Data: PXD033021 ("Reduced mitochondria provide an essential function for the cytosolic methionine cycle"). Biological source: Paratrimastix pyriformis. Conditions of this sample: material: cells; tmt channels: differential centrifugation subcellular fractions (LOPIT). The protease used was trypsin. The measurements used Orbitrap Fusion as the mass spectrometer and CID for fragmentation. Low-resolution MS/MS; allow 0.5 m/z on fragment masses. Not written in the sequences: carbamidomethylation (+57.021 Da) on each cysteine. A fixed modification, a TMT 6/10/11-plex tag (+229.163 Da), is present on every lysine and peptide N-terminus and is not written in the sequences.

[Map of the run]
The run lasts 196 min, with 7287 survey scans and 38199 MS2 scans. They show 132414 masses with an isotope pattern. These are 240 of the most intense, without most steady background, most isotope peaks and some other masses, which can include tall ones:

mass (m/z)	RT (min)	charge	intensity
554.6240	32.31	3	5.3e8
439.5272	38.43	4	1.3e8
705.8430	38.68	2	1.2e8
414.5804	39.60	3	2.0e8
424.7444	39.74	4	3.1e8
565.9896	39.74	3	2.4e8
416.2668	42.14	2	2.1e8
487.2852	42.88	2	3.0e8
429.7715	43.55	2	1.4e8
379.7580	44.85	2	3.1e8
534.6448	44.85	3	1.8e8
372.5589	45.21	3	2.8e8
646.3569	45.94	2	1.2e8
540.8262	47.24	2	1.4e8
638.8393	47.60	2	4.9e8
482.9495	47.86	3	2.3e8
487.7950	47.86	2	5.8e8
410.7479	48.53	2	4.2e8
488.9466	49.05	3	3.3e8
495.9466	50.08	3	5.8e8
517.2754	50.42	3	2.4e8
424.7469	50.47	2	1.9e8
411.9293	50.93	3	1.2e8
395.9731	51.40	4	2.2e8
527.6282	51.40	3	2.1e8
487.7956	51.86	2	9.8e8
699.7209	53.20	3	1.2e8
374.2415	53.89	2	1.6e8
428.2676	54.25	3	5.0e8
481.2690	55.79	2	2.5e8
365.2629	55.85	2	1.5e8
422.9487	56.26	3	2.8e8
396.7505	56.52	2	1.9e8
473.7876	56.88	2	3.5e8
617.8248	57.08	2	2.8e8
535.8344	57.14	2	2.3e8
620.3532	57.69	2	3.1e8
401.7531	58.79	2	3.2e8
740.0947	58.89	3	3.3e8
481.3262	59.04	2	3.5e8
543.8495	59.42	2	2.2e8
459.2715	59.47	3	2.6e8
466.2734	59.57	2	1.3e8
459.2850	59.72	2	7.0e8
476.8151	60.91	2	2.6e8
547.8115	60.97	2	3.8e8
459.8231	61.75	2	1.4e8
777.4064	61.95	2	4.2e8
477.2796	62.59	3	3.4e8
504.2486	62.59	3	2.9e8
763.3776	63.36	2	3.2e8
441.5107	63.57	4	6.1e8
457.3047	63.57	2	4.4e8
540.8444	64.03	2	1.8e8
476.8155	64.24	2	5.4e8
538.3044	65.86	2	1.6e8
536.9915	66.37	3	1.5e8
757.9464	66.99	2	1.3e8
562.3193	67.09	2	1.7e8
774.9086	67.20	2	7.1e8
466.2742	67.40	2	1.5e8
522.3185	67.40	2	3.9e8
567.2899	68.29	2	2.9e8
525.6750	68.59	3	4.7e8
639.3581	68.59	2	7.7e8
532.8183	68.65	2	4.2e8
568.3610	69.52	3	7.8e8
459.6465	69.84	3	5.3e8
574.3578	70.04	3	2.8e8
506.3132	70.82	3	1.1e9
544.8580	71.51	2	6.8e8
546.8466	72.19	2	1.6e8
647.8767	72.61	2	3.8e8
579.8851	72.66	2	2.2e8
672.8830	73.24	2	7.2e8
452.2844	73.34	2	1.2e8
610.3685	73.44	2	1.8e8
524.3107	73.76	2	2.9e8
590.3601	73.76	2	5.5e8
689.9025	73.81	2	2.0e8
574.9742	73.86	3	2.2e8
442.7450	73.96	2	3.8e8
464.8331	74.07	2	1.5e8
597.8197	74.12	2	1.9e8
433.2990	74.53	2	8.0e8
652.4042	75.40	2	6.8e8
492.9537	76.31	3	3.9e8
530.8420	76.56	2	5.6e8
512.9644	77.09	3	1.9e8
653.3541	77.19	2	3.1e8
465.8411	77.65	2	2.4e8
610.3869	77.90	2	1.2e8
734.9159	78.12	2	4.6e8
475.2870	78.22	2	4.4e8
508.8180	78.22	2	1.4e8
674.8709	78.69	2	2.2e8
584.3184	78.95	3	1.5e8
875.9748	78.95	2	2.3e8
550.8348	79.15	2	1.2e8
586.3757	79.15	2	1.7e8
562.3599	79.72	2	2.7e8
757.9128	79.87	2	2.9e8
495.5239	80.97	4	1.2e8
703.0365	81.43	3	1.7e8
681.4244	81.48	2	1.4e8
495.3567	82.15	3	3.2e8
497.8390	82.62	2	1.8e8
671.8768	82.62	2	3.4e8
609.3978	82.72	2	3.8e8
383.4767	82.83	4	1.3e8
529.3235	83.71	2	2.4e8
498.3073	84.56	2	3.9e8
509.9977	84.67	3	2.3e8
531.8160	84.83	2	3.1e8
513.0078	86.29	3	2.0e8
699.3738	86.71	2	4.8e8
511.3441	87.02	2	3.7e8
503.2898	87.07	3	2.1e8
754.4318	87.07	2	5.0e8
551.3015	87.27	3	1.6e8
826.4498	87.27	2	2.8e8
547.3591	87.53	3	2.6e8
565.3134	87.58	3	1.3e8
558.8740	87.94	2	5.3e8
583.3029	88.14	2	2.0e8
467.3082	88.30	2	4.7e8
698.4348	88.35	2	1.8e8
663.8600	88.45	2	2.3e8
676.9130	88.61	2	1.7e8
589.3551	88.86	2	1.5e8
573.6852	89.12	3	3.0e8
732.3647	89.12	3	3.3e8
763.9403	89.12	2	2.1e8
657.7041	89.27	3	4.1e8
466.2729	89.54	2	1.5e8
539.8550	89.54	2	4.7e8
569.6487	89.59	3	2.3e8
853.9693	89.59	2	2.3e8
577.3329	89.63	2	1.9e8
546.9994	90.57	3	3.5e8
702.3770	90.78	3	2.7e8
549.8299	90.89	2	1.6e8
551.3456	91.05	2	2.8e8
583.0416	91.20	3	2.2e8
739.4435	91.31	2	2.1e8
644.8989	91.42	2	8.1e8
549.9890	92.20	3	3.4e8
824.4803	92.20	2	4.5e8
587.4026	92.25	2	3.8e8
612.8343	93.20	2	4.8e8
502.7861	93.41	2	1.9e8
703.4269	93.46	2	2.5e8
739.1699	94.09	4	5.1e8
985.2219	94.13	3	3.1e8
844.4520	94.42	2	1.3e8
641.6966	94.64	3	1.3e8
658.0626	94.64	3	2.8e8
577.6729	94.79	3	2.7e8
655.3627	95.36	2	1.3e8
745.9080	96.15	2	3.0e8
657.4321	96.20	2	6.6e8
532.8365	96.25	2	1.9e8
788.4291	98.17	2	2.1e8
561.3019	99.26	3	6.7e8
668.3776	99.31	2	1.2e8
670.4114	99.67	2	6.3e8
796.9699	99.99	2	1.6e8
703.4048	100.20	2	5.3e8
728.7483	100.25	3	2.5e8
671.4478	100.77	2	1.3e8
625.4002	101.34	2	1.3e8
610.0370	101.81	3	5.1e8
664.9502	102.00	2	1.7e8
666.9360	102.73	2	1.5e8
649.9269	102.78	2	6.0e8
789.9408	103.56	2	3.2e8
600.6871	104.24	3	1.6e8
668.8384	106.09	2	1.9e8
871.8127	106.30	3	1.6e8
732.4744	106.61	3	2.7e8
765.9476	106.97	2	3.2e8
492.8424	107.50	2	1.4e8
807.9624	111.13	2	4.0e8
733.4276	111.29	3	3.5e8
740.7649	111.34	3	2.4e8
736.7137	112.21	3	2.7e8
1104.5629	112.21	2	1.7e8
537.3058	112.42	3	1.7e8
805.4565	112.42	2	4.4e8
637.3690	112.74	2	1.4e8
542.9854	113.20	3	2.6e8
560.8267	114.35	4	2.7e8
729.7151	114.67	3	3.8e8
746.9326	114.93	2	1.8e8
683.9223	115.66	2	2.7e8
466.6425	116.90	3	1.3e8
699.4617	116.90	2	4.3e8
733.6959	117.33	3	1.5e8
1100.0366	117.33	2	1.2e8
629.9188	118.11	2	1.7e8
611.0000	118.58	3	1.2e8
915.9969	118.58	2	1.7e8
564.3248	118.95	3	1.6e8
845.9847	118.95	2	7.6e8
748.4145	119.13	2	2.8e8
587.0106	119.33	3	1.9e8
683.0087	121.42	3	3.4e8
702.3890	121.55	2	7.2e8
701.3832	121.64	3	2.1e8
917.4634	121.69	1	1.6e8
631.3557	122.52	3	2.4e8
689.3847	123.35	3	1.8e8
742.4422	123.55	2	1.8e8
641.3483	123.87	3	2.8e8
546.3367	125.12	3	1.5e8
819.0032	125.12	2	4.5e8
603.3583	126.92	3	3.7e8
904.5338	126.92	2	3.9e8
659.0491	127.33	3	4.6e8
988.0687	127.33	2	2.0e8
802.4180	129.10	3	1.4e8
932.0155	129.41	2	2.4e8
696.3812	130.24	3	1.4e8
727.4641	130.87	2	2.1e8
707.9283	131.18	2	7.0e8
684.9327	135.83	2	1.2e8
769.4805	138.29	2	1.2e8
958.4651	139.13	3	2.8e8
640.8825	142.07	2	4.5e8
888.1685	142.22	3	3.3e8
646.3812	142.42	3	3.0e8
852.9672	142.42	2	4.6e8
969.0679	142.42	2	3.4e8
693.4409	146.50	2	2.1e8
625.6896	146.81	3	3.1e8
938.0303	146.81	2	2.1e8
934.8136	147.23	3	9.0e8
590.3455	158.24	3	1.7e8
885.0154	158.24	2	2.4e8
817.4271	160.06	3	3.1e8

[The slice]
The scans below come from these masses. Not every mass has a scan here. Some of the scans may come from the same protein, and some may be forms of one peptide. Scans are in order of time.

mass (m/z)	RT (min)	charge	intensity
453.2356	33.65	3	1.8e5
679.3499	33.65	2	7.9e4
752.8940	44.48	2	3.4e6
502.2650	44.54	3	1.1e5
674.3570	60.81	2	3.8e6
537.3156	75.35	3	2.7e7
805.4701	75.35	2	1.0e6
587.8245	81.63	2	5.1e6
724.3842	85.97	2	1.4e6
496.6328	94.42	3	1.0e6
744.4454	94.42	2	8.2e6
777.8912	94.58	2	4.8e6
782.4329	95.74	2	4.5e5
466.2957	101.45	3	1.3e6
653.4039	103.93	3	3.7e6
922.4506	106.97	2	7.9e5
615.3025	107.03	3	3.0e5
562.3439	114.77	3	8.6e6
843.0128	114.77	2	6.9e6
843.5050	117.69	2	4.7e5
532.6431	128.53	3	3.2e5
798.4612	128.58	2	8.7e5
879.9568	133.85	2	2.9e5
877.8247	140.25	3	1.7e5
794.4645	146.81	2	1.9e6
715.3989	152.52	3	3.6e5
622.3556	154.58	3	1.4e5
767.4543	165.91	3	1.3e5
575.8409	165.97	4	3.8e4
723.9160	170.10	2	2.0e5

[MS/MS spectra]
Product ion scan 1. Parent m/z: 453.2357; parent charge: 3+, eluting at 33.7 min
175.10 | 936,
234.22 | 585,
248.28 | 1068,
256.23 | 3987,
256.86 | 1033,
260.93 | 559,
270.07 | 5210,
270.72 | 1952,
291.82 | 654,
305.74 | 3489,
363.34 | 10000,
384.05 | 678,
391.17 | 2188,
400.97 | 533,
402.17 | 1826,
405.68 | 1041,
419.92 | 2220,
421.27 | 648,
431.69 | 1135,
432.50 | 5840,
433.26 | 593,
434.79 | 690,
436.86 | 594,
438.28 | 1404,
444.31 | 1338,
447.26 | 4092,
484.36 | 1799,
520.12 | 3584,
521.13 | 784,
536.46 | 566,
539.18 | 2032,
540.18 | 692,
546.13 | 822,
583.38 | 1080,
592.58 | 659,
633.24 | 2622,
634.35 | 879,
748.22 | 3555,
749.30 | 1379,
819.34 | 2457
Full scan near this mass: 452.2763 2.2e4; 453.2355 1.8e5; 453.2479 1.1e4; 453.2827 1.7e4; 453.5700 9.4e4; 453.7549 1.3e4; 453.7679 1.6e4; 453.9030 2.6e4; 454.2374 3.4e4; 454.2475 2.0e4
Peptide matches:
1) ATHADLESER, probability 99%
From: DNA polymerase epsilon catalytic subunit (PAPYR_5193, A0ABQ8UNM0)
Peak annotations: 363.34 -> b5++, 270.07 -> b3++, 447.26 -> prec-H2O+++, 520.12 -> y4, 748.22 -> y6, 305.74 -> b4++, 633.24 -> y5, 819.34 -> y7, 419.92 -> b6++, 391.17 -> y3, 539.18 -> b3, 402.17 -> b2, 484.36 -> b7++, 749.30 -> y6 iso1, 583.38 -> b9-H2O++, 175.10 -> y1, 634.35 -> y5 iso1, 521.13 -> y4 iso1, 540.18 -> b3 iso1

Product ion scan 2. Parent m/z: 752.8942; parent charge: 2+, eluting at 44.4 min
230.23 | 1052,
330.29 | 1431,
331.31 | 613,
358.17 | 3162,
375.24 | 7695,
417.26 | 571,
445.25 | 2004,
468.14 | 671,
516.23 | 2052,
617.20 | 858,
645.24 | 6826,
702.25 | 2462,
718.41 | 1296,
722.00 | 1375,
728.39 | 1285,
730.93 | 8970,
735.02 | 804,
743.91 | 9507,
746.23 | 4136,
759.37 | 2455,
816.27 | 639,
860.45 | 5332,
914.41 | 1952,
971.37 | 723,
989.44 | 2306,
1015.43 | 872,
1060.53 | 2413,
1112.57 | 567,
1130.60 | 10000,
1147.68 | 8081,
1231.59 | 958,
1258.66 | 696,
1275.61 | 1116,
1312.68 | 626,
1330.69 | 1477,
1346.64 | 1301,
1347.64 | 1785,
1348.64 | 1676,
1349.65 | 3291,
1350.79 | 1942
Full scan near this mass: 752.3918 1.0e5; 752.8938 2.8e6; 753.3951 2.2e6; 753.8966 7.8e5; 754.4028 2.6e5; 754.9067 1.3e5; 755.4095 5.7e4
Peptide matches:
1) QSAETPATDTVR, probability 99%
From: PH domain-containing protein (PAPYR_1382, A0ABQ8UVQ2)
Peak annotations: 1130.60 -> b9, 743.91 -> prec-H2O++, 1147.68 -> y11, 375.24 -> y3, 645.24 -> b4, 860.45 -> y8, 746.23 -> b5, 358.17 -> b1, 759.37 -> y7, 1060.53 -> y10, 989.44 -> y9, 516.23 -> b3, 445.25 -> b2, 914.41 -> b7, 1330.69 -> b11, 330.29 -> a1, 718.41 -> a5, 728.39 -> b5-H2O, 1231.59 -> b10, 1015.43 -> b8, 971.37 -> y9-H2O, 1312.68 -> b11-H2O, 417.26 -> a2, 1112.57 -> b9-H2O

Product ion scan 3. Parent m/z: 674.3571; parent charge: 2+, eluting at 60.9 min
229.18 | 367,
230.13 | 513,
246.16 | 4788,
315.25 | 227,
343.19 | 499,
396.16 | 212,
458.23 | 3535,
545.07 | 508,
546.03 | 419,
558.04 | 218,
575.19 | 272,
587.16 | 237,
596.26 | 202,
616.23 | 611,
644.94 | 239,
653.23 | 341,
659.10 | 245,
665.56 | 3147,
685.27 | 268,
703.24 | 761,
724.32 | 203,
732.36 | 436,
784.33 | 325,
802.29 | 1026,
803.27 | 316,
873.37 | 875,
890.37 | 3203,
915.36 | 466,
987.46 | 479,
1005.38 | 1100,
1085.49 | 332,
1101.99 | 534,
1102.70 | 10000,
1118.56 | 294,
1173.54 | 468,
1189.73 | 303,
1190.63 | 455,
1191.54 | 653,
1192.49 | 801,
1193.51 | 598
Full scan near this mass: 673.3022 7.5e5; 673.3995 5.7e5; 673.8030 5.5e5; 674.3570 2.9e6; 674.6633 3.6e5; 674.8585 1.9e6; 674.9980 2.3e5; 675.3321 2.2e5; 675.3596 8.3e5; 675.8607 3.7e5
Peptide matches:
1) LDSASVANDAR, probability 99%
From: Polysaccharide biosynthesis domain-containing protein (PAPYR_4281, A0ABQ8UM80)
Peak annotations: 1102.70 -> b9, 246.16 -> y2, 458.23 -> b2, 890.37 -> y9, 665.56 -> prec-H2O++, 1005.38 -> y10, 802.29 -> b6, 873.37 -> b7, 703.24 -> b5, 616.23 -> b4, 545.07 -> b3, 1173.54 -> b10, 732.36 -> y7, 229.18 -> y2-NH3, 1085.49 -> b9-NH3, 784.33 -> b6-H2O, 685.27 -> b5-H2O, 315.25 -> a1

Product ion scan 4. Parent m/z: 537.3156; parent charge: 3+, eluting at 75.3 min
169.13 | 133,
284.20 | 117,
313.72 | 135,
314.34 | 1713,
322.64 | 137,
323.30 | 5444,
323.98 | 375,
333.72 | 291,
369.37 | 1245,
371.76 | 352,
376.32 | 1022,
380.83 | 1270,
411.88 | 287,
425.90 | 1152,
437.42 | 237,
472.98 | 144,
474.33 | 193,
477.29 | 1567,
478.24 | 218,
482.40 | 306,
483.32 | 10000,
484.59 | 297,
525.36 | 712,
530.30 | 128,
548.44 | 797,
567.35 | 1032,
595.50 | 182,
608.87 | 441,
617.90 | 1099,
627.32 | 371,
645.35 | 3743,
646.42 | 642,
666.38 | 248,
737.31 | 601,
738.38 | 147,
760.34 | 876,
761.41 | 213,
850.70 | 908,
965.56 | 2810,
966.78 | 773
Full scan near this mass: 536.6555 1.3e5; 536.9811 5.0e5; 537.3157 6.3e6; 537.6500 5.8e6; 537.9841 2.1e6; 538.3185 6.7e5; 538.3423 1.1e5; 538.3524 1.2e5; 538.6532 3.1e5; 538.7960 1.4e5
Peptide matches:
1) HDLAALDPATK, probability 99%
From: Glycyl-tRNA synthetase 1 (PAPYR_6673, A0ABQ8UH56)
Peak annotations: 483.32 -> b7++, 323.30 -> y4++, 645.35 -> y4, 965.56 -> b7, 477.29 -> y2, 380.83 -> y5++, 369.37 -> b5++, 425.90 -> b6++, 617.90 -> b10++, 567.35 -> b9++ or a3, 376.32 -> y1, 850.70 -> b6, 760.34 -> y5, 548.44 -> y3, 646.42 -> y4 iso1, 737.31 -> b5, 608.87 -> b10-H2O++, 627.32 -> y4-H2O, 371.76 -> y5-H2O++, 482.40 -> b2, 333.72 -> b4++, 666.38 -> b4, 437.42 -> y6++, 478.24 -> y2 iso1, 761.41 -> y5 iso1, 738.38 -> b5 iso1

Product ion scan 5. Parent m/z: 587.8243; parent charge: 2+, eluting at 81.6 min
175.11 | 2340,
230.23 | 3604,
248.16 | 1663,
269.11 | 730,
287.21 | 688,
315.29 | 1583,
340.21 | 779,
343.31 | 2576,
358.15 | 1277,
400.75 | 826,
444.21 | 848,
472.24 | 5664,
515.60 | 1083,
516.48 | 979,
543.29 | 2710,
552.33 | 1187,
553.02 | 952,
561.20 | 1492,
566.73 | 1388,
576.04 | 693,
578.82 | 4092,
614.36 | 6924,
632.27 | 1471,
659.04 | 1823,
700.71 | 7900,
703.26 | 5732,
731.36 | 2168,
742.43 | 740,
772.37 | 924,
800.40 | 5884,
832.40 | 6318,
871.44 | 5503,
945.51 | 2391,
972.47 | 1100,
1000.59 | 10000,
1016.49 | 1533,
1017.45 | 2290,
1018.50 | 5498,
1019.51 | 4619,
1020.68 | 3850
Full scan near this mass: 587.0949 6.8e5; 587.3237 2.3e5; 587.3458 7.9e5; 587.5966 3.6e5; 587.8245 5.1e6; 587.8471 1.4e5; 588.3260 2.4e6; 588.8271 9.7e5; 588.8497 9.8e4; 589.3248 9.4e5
Peptide matches:
1) LEAAWAER, probability 99%
From: Polysaccharide biosynthesis domain-containing protein (PAPYR_4281, A0ABQ8UM80)
Peak annotations: 1000.59 -> b7, 614.36 -> b4, 832.40 -> y7, 800.40 -> b5, 703.26 -> y6, 472.24 -> b2, 871.44 -> b6, 578.82 -> prec-H2O++, 543.29 -> b3, 343.31 -> b1, 175.11 -> y1, 315.29 -> a1, 561.20 -> y4, 632.27 -> y5, 358.15 -> y3-NH3, 972.47 -> a7, 772.37 -> a5, 444.21 -> a2, 287.21 -> y2-NH3

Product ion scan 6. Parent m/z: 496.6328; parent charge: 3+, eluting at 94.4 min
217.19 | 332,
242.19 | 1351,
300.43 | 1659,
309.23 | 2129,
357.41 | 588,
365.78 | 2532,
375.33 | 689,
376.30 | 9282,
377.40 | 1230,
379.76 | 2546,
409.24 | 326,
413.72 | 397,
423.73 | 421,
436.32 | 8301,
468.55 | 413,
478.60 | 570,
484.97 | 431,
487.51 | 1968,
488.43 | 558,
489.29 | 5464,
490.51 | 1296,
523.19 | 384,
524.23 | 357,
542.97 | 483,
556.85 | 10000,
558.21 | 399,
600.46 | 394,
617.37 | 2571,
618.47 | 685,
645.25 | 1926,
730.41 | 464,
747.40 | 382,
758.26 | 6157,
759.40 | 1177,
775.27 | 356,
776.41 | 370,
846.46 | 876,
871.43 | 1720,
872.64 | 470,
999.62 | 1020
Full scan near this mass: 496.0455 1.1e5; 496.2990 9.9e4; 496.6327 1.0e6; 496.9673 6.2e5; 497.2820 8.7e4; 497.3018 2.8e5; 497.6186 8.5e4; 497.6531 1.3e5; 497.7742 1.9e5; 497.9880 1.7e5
Peptide matches:
1) GENDILQIK, probability 95%
From: PH domain-containing protein (PAPYR_1382, A0ABQ8UVQ2)
Peak annotations: 556.85 -> b8++, 376.30 -> y1, 436.32 -> b6++, 758.26 -> b5, 489.29 -> y2, 617.37 -> y3, 379.76 -> b5++, 365.78 -> y4++, 309.23 -> y3++, 645.25 -> b4, 871.43 -> b6, 377.40 -> y1 iso1, 759.40 -> b5 iso1, 999.62 -> b7, 618.47 -> y3 iso1, 730.41 -> y4

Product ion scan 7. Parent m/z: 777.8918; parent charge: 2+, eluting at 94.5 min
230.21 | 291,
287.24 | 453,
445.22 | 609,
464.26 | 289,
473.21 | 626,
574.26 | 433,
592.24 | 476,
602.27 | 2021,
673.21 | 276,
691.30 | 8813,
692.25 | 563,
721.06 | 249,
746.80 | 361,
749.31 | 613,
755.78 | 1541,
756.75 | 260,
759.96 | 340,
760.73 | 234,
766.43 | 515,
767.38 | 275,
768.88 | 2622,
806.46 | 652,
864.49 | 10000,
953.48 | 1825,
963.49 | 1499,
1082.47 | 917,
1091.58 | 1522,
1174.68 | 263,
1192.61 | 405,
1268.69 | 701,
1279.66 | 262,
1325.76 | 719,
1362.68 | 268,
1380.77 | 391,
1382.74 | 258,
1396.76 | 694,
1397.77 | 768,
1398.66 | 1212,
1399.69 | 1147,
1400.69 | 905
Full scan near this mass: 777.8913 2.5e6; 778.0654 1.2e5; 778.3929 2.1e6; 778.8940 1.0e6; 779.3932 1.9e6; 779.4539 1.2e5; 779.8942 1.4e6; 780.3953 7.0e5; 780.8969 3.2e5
Peptide matches:
1) GWEFDVQTSTR, probability 99%
From: PH domain-containing protein (PAPYR_1382, A0ABQ8UVQ2)
Peak annotations: 864.49 -> b5, 691.30 -> y6, 768.88 -> prec-H2O++, 602.27 -> b3, 953.48 -> y8, 1091.58 -> b7, 963.49 -> b6, 1082.47 -> y9, 1268.69 -> y10, 806.46 -> y7, 473.21 -> b2, 749.31 -> b4, 445.22 -> a2, 692.25 -> y6 iso1, 592.24 -> y5, 287.24 -> b1, 1192.61 -> b8, 1380.77 -> b10, 464.26 -> y4, 1362.68 -> b10-H2O, 1174.68 -> b8-H2O, 1279.66 -> b9

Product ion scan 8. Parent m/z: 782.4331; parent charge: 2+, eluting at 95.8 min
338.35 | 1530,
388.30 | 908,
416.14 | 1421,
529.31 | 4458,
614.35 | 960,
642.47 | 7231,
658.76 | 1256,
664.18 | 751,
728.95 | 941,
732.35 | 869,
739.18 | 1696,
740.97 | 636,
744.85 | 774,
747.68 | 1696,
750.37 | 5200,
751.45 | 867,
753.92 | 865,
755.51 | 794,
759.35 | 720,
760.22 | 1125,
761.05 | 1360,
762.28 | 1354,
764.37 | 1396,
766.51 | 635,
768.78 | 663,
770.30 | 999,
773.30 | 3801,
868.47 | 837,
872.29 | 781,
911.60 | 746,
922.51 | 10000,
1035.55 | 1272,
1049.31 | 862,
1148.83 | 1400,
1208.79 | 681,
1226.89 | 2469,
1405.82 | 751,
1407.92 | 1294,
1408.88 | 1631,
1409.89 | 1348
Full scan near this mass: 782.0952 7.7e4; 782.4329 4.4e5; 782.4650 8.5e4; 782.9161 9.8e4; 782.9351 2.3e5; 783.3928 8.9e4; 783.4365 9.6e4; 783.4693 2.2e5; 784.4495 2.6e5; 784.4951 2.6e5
Peptide matches:
1) GELIPATVSEYR, probability 99%
From: DNA polymerase epsilon catalytic subunit (PAPYR_5193, A0ABQ8UNM0)
Peak annotations: 922.51 -> y8, 642.47 -> b4, 529.31 -> b3, 773.30 -> prec-H2O++, 1226.89 -> b10, 338.35 -> y2, 416.14 -> b2, 1148.83 -> y10, 1035.55 -> y9, 614.35 -> a4, 388.30 -> a2, 911.60 -> b7, 1208.79 -> b10-H2O

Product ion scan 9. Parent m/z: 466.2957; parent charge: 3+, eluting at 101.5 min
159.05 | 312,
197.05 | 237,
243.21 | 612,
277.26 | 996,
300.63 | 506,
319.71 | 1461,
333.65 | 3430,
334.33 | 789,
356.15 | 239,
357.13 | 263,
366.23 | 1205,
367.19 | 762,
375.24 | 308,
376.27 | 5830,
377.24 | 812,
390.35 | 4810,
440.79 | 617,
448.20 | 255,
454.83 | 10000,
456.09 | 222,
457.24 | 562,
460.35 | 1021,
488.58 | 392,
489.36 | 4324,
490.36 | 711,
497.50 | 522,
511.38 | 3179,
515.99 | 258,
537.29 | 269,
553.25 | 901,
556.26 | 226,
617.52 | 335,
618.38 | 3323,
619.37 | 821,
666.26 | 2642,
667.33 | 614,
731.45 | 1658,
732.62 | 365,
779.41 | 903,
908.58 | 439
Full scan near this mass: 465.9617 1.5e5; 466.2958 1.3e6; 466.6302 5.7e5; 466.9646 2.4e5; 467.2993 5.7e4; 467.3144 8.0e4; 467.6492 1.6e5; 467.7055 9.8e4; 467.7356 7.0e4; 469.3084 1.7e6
Peptide matches:
1) HWLLELK, probability 99%
From: Glycyl-tRNA synthetase 1 (PAPYR_6673, A0ABQ8UH56)
Peak annotations: 454.83 -> b5++, 376.27 -> y1, 390.35 -> b4++, 489.36 -> y2, 333.65 -> b3++, 618.38 -> y3, 511.38 -> b6++, 666.26 -> b3, 731.45 -> y4, 366.23 -> y4++, 460.35 -> prec-H2O+++, 277.26 -> b2++, 779.41 -> b4, 553.25 -> b2, 619.37 -> y3 iso1, 377.24 -> y1 iso1, 490.36 -> y2 iso1, 667.33 -> b3 iso1, 908.58 -> b5, 732.62 -> y4 iso1, 159.05 -> immonium W, 515.99 -> y6++

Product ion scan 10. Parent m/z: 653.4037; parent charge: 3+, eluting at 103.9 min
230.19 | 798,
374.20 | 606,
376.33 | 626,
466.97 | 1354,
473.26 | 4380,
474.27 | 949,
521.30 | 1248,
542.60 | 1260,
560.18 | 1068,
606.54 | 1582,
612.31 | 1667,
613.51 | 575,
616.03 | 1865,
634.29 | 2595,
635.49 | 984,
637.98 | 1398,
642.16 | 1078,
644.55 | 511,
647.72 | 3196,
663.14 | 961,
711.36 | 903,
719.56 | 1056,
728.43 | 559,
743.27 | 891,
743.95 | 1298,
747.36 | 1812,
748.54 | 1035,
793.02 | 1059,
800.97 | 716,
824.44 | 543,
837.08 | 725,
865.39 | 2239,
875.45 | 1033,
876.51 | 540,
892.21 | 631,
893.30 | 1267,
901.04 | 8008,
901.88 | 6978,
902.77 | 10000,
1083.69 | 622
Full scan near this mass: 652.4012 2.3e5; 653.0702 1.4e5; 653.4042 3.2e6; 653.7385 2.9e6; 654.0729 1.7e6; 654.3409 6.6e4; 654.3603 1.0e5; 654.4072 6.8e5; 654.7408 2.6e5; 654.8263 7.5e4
Peptide matches:
1) GSFLLQGANLVRPK, probability 99%
From: PH domain-containing protein (PAPYR_1382, A0ABQ8UVQ2)
Peak annotations: 473.26 -> y2, 647.72 -> prec-H2O+++, 634.29 -> b4, 616.03 -> b10++, 747.36 -> b5, 612.31 -> y3-NH3, 606.54 -> y9++, 466.97 -> b7++, 542.60 -> y8++, 521.30 -> b3, 793.02 -> y12++, 719.56 -> y11++, 748.54 -> b5 iso1, 875.45 -> b6, 663.14 -> y10++, 474.27 -> y2 iso1, 711.36 -> y4-NH3 or y11-NH3++, 743.27 -> b12++, 376.33 -> y1, 1083.69 -> y8, 374.20 -> b2, 613.51 -> y3-NH3 iso1, 728.43 -> y4, 824.44 -> y5-NH3, 876.51 -> b6 iso1

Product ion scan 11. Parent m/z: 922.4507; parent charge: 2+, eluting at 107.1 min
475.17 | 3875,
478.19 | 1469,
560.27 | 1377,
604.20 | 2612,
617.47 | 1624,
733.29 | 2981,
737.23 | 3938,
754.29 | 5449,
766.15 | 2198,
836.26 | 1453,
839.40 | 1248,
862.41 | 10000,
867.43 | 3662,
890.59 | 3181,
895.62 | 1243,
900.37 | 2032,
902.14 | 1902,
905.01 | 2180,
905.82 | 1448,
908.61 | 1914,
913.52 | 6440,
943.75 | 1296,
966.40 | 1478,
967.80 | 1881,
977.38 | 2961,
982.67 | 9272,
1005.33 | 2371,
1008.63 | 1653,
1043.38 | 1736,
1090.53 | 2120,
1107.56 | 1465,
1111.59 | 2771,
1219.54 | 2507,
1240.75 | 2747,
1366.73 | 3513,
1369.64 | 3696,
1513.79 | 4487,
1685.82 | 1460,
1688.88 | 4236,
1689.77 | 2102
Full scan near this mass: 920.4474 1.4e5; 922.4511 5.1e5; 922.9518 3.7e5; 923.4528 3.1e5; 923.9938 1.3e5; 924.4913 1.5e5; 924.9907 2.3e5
Peptide matches:
1) TFFELDEEEQATR, probability 99%
From: DNA polymerase epsilon catalytic subunit (PAPYR_5193, A0ABQ8UNM0)
Peak annotations: 862.41 -> y7, 982.67 -> b6, 913.52 -> prec-H2O++, 754.29 -> b4, 1513.79 -> y12, 475.17 -> y4, 1369.64 -> b9, 867.43 -> b5, 1366.73 -> y11, 733.29 -> y6, 977.38 -> y8, 1111.59 -> b7, 1240.75 -> b8, 604.20 -> y5, 1219.54 -> y10, 1090.53 -> y9, 478.19 -> b2, 839.40 -> a5

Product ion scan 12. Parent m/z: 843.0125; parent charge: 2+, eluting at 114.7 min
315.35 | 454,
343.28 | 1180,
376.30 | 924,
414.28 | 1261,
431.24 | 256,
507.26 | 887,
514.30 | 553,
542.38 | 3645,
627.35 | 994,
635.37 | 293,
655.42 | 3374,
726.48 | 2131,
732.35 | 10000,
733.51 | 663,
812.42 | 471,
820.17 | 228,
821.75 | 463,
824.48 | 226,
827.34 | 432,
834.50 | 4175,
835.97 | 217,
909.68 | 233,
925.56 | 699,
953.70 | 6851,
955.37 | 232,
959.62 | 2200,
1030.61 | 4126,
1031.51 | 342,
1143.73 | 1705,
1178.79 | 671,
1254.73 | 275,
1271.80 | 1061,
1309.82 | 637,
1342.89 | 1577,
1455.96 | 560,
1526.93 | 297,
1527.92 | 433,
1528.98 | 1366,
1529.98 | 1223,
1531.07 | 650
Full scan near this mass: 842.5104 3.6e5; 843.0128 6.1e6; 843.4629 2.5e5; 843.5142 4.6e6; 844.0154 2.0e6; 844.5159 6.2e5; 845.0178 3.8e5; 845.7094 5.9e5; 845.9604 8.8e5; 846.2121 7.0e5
Peptide matches:
1) LAQIANLPQMK, probability 99%
From: Glycyl-tRNA synthetase 1 (PAPYR_6673, A0ABQ8UH56)
Peak annotations: 732.35 -> y4, 953.70 -> b7, 834.50 -> prec-H2O++, 1030.61 -> y7, 542.38 -> b3, 655.42 -> b4, 959.62 -> y6, 726.48 -> b5, 1143.73 -> y8, 1342.89 -> y10, 414.28 -> b2, 343.28 -> b1, 1271.80 -> y9, 627.35 -> a4 or y9-H2O++, 376.30 -> y1, 507.26 -> y2, 925.56 -> a7, 1178.79 -> b9, 733.51 -> y4 iso1, 1309.82 -> b10, 514.30 -> a3, 315.35 -> a1, 1031.51 -> y7 iso1, 635.37 -> y3, 1254.73 -> y9-NH3

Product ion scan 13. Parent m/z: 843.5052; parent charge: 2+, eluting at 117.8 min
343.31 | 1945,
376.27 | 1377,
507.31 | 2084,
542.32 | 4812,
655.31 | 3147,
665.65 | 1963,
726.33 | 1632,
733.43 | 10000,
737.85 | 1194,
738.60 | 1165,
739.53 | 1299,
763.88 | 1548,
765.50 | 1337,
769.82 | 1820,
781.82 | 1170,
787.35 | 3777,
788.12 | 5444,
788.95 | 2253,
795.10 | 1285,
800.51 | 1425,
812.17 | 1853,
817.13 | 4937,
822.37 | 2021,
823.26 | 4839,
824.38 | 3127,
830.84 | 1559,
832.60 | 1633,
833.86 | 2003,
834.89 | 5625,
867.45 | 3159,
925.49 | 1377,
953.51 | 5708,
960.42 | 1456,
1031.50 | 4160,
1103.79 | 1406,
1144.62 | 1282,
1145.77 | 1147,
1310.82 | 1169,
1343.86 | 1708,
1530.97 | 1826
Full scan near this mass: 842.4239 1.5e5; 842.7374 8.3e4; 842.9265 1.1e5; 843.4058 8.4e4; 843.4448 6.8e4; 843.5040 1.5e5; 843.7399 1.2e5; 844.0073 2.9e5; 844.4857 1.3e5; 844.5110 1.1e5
Against scan 12, this peptide measures about 0.99 Da heavier. Shared peaks include that scan's b1, b3, b4, b5, b7, y1 and y2.
Peptide matches:
1) LAQIANLPQ(+0.98)MK, probability 95%
From: Glycyl-tRNA synthetase 1 (PAPYR_6673, A0ABQ8UH56)
Peak annotations: 733.43 -> y4, 953.51 -> b7, 834.89 -> prec-H2O++, 542.32 -> b3, 1031.50 -> y7, 655.31 -> b4, 507.31 -> y2, 822.37 -> b6-H2O, 343.31 -> b1, 1343.86 -> y10, 726.33 -> b5, 960.42 -> y6, 376.27 -> y1, 925.49 -> a7, 1144.62 -> y8, 1310.82 -> b10, 1145.77 -> y8 iso1

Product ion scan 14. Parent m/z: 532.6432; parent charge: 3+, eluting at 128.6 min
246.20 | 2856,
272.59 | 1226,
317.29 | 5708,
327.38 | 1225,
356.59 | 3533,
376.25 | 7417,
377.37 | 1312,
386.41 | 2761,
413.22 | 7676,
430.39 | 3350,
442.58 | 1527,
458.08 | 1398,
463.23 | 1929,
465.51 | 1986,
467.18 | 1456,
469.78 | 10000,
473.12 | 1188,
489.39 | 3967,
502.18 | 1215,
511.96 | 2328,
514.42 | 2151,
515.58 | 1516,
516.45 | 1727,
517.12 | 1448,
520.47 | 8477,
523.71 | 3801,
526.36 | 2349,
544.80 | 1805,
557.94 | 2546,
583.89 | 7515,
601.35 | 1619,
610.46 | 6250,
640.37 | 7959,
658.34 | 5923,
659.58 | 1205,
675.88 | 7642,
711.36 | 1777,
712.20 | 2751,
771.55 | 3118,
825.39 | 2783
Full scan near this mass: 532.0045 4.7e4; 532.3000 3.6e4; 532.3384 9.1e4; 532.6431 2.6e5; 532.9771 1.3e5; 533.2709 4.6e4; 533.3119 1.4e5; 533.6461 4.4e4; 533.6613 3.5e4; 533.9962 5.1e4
Peptide matches:
1) GCPPALLEVLAAR, probability 99%
From: a variant or close relative of Cap-specific mRNA (nucleoside-2'-O-)-methyltransferase 2 (PAPYR_4850, A0ABQ8UJA4)
Peak annotations: 469.78 -> b7++, 640.37 -> b10++, 413.22 -> b6++, 675.88 -> b11++, 583.89 -> b9++, 658.34 -> y6, 317.29 -> y3, 430.39 -> y4, 771.55 -> y7, 246.20 -> y2, 825.39 -> b6, 386.41 -> y7++, 711.36 -> b12++, 516.45 -> a3

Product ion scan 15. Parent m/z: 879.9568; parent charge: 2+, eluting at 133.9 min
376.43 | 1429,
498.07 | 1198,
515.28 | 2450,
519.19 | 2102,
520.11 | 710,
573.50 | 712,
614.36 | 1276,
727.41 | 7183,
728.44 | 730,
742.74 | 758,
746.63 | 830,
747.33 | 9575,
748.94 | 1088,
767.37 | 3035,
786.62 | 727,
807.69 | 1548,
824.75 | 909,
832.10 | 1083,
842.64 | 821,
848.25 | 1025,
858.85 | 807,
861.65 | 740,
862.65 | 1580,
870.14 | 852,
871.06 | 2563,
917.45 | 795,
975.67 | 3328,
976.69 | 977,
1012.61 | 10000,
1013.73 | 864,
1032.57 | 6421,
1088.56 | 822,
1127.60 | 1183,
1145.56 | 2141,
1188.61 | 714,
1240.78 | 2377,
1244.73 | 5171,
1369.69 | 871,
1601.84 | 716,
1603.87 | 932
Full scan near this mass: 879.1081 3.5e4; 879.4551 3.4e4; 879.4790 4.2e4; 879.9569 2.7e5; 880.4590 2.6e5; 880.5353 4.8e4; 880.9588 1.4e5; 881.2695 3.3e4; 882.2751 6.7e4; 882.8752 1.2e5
Peptide matches:
1) CELDGIDIVPWGR, probability 99%
From: Cap-specific mRNA (nucleoside-2'-O-)-methyltransferase 2 (PAPYR_4850, A0ABQ8UJA4)
Peak annotations: 1012.61 -> y9, 747.33 -> b4, 727.41 -> y6, 1032.57 -> b7, 1244.73 -> b9, 871.06 -> prec-H2O++, 515.28 -> y4, 1240.78 -> y11, 1145.56 -> b8, 519.19 -> b2, 614.36 -> y5 or b3-H2O, 1127.60 -> y10, 1369.69 -> y12, 1013.73 -> y9 iso1, 842.64 -> y7, 917.45 -> b6, 728.44 -> y6 iso1, 520.11 -> b2 iso1

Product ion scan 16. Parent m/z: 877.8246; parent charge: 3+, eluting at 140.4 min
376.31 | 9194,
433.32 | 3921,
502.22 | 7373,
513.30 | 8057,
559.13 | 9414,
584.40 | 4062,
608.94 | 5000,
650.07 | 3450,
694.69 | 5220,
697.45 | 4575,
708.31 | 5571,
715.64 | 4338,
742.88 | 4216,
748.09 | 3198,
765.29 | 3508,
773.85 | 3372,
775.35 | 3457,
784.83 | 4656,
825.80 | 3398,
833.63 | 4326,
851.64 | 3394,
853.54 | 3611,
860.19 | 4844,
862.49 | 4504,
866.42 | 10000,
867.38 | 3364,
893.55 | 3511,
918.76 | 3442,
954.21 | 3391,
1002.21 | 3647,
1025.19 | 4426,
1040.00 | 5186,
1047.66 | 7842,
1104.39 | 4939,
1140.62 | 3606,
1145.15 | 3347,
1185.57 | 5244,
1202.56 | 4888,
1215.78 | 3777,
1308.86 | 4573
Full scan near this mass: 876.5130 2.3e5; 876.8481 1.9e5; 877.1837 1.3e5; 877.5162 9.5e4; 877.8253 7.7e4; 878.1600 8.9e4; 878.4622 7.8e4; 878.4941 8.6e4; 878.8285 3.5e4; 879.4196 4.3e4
Peptide matches:
1) ISEAQNMLVLYDSLQLAHK, probability 99%
From: DNA polymerase epsilon catalytic subunit (PAPYR_5193, A0ABQ8UNM0)
Peak annotations: 376.31 -> y1, 513.30 -> y2, 697.45 -> y4, 584.40 -> y3, 1140.62 -> y8, 1145.15 -> y18++

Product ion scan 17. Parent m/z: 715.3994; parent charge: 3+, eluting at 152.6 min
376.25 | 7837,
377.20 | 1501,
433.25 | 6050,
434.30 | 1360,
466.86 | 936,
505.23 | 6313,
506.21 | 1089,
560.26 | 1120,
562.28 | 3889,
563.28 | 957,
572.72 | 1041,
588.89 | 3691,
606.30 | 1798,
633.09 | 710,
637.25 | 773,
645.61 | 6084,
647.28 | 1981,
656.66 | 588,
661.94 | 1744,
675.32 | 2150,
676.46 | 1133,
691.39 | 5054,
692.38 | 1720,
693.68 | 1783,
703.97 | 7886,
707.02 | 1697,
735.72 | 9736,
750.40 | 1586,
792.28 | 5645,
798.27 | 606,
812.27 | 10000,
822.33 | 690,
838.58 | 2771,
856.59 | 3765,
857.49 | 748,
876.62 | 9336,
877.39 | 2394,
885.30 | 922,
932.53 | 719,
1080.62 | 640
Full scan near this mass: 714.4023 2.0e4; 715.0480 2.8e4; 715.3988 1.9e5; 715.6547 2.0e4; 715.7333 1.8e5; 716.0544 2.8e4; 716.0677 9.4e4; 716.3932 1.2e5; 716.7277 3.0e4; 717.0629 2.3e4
Peptide matches:
1) VFQSQIFDQFLEGK, probability 99%
From: DNA polymerase epsilon catalytic subunit (PAPYR_5193, A0ABQ8UNM0)
Peak annotations: 735.72 -> b10++, 376.25 -> y1, 433.25 -> y2, 792.28 -> b11++, 691.39 -> b4, 562.28 -> y3, 856.59 -> b12++, 588.89 -> b8-H2O++, 675.32 -> y4, 661.94 -> b9++, 692.38 -> b4 iso1, 377.20 -> y1 iso1, 434.30 -> y2 iso1, 676.46 -> y4 iso1, 563.28 -> y3 iso1, 466.86 -> b6++ or y6-H2O++, 885.30 -> b13++, 822.33 -> y5

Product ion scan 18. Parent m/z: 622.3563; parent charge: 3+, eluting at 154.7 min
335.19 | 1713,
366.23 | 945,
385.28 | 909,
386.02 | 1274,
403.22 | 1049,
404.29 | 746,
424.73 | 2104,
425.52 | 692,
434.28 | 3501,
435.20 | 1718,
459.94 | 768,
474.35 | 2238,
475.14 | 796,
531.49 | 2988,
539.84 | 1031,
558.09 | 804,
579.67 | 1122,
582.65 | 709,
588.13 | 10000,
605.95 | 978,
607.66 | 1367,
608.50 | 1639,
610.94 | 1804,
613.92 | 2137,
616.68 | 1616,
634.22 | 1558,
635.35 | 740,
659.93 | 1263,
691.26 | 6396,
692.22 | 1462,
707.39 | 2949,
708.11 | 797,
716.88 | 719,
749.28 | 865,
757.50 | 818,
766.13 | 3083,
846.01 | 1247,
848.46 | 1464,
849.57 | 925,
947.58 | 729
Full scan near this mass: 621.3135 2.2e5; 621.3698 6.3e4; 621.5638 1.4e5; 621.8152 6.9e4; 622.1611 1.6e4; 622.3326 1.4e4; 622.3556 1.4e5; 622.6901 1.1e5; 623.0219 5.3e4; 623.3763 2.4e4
Peptide matches:
1) GLYSVVVNLGSLVCR, probability 99%
From: UDP-glucose 4-epimerase (PAPYR_701, A0ABQ8UY48)
Peak annotations: 588.13 -> b9++, 691.26 -> y6, 434.28 -> y3, 766.13 -> b13++, 531.49 -> b8++, 707.39 -> b12-H2O++, 474.35 -> b7++, 335.19 -> y2, 608.50 -> y11++, 634.22 -> y5, 848.46 -> b6, 692.22 -> y6 iso1, 659.93 -> b11++, 846.01 -> b14++, 403.22 -> y7++, 849.57 -> b6 iso1, 749.28 -> b5, 459.94 -> y8++, 635.35 -> y5 iso1, 947.58 -> b7, 716.88 -> b12++

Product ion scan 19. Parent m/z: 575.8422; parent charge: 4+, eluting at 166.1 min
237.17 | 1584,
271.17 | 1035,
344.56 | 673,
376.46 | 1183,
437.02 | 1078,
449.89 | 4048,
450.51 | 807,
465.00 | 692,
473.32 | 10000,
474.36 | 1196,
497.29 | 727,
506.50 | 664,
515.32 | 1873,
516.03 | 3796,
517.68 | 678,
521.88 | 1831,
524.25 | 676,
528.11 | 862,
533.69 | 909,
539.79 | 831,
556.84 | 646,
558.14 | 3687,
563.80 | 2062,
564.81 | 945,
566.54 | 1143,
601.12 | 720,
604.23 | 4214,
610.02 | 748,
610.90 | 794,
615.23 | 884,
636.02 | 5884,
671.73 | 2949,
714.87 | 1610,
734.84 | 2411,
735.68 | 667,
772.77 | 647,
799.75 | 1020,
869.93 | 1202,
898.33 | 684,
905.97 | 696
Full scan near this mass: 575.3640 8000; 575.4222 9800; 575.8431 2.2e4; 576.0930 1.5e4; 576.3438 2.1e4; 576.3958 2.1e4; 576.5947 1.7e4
Peptide matches:
1) TLPPLFMQLASGIASAPK, probability 90%
From: PH domain-containing protein (PAPYR_1382, A0ABQ8UVQ2)
Peak annotations: 473.32 -> y2, 636.02 -> b9++, 449.89 -> b6++, 516.03 -> y9++, 671.73 -> b10++, 714.87 -> b11++, 237.17 -> y2++, 869.93 -> b15-H2O++, 474.36 -> y2 iso1, 376.46 -> y1 or b5++, 437.02 -> y7++

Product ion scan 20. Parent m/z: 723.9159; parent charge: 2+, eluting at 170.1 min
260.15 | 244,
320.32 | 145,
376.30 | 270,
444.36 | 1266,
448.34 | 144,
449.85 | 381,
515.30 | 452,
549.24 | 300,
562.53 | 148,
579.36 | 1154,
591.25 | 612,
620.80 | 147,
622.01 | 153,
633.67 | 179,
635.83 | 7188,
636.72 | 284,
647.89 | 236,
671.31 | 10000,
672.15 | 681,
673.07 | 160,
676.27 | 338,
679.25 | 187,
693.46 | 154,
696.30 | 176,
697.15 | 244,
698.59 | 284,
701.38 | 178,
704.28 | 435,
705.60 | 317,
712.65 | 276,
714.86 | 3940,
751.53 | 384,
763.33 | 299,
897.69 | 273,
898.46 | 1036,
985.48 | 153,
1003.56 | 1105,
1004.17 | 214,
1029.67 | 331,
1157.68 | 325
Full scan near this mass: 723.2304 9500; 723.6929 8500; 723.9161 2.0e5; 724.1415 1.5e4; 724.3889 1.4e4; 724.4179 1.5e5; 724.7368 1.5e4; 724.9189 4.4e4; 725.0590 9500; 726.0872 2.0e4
Peptide matches:
1) TLPPLFMQLAS, probability 99%
From: PH domain-containing protein (PAPYR_1382, A0ABQ8UVQ2)
Peak annotations: 714.86 -> prec-H2O++, 444.36 -> b2, 1003.56 -> y9, 898.46 -> b6, 751.53 -> b5, 1029.67 -> b7, 1157.68 -> b8, 549.24 -> y5

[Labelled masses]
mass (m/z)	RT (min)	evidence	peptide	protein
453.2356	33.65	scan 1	ATHADLESER	DNA polymerase epsilon catalytic subunit (A0ABQ8UNM0)
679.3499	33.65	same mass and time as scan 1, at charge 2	ATHADLESER	DNA polymerase epsilon catalytic subunit (A0ABQ8UNM0)
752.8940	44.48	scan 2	QSAETPATDTVR	PH domain-containing protein (A0ABQ8UVQ2)
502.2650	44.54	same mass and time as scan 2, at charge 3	QSAETPATDTVR	PH domain-containing protein (A0ABQ8UVQ2)
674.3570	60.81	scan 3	LDSASVANDAR	Polysaccharide biosynthesis domain-containing protein (A0ABQ8UM80)
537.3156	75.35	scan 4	HDLAALDPATK	Glycyl-tRNA synthetase 1 (A0ABQ8UH56)
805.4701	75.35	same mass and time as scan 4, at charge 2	HDLAALDPATK	Glycyl-tRNA synthetase 1 (A0ABQ8UH56)
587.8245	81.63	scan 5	LEAAWAER	Polysaccharide biosynthesis domain-containing protein (A0ABQ8UM80)
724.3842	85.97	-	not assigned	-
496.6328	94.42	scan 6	GENDILQIK	PH domain-containing protein (A0ABQ8UVQ2)
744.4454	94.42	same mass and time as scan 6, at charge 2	GENDILQIK	PH domain-containing protein (A0ABQ8UVQ2)
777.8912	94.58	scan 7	GWEFDVQTSTR	PH domain-containing protein (A0ABQ8UVQ2)
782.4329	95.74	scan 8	GELIPATVSEYR	DNA polymerase epsilon catalytic subunit (A0ABQ8UNM0)
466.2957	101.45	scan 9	HWLLELK	Glycyl-tRNA synthetase 1 (A0ABQ8UH56)
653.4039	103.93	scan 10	GSFLLQGANLVRPK	PH domain-containing protein (A0ABQ8UVQ2)
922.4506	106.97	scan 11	TFFELDEEEQATR	DNA polymerase epsilon catalytic subunit (A0ABQ8UNM0)
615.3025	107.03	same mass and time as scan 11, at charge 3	TFFELDEEEQATR	DNA polymerase epsilon catalytic subunit (A0ABQ8UNM0)
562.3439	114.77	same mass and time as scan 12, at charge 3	LAQIANLPQMK	Glycyl-tRNA synthetase 1 (A0ABQ8UH56)
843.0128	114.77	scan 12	LAQIANLPQMK	Glycyl-tRNA synthetase 1 (A0ABQ8UH56)
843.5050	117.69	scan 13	LAQIANLPQ(+0.98)MK	Glycyl-tRNA synthetase 1 (A0ABQ8UH56)
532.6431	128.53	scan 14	GCPPALLEVLAAR	a variant or close relative of Cap-specific mRNA (nucleoside-2'-O-)-methyltransferase 2 (A0ABQ8UJA4)
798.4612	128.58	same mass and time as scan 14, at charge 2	GCPPALLEVLAAR	a variant or close relative of Cap-specific mRNA (nucleoside-2'-O-)-methyltransferase 2 (A0ABQ8UJA4)
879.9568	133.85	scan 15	CELDGIDIVPWGR	Cap-specific mRNA (nucleoside-2'-O-)-methyltransferase 2 (A0ABQ8UJA4)
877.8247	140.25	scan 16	ISEAQNMLVLYDSLQLAHK	DNA polymerase epsilon catalytic subunit (A0ABQ8UNM0)
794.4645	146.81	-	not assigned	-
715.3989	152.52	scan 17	VFQSQIFDQFLEGK	DNA polymerase epsilon catalytic subunit (A0ABQ8UNM0)
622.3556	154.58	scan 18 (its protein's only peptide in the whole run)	GLYSVVVNLGSLVCR	UDP-glucose 4-epimerase (A0ABQ8UY48) (rests on one peptide)
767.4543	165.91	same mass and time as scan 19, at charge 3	TLPPLFMQLASGIASAPK	PH domain-containing protein (A0ABQ8UVQ2)
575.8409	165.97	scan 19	TLPPLFMQLASGIASAPK	PH domain-containing protein (A0ABQ8UVQ2)
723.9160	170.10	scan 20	TLPPLFMQLAS	PH domain-containing protein (A0ABQ8UVQ2)

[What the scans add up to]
- Scans 1, 8, 11, 16 and 17: 5 peptides of DNA polymerase epsilon catalytic subunit (PAPYR_5193, A0ABQ8UNM0). These scans cover residues 139-148, 1308-1319, 1341-1353, 1426-1444 and 1642-1655 of its 2067 residues.
- Scans 2, 6, 7, 10, 19 and 20: 6 peptides of PH domain-containing protein (PAPYR_1382, A0ABQ8UVQ2). These scans cover residues 55-68, 75-85, 164-190 and 217-228 of its 556 residues.
- Scans 3 and 5: 2 peptides of Polysaccharide biosynthesis domain-containing protein (PAPYR_4281, A0ABQ8UM80). These scans cover residues 61-79 of its 202 residues.
- Scans 4, 9, 12 and 13: 3 peptides of Glycyl-tRNA synthetase 1 (PAPYR_6673, A0ABQ8UH56). These scans cover residues 109-130 and 169-175 of its 184 residues.
- Scans 14 and 15: 2 peptides of Cap-specific mRNA (nucleoside-2'-O-)-methyltransferase 2 (PAPYR_4850, A0ABQ8UJA4) or of its close relatives.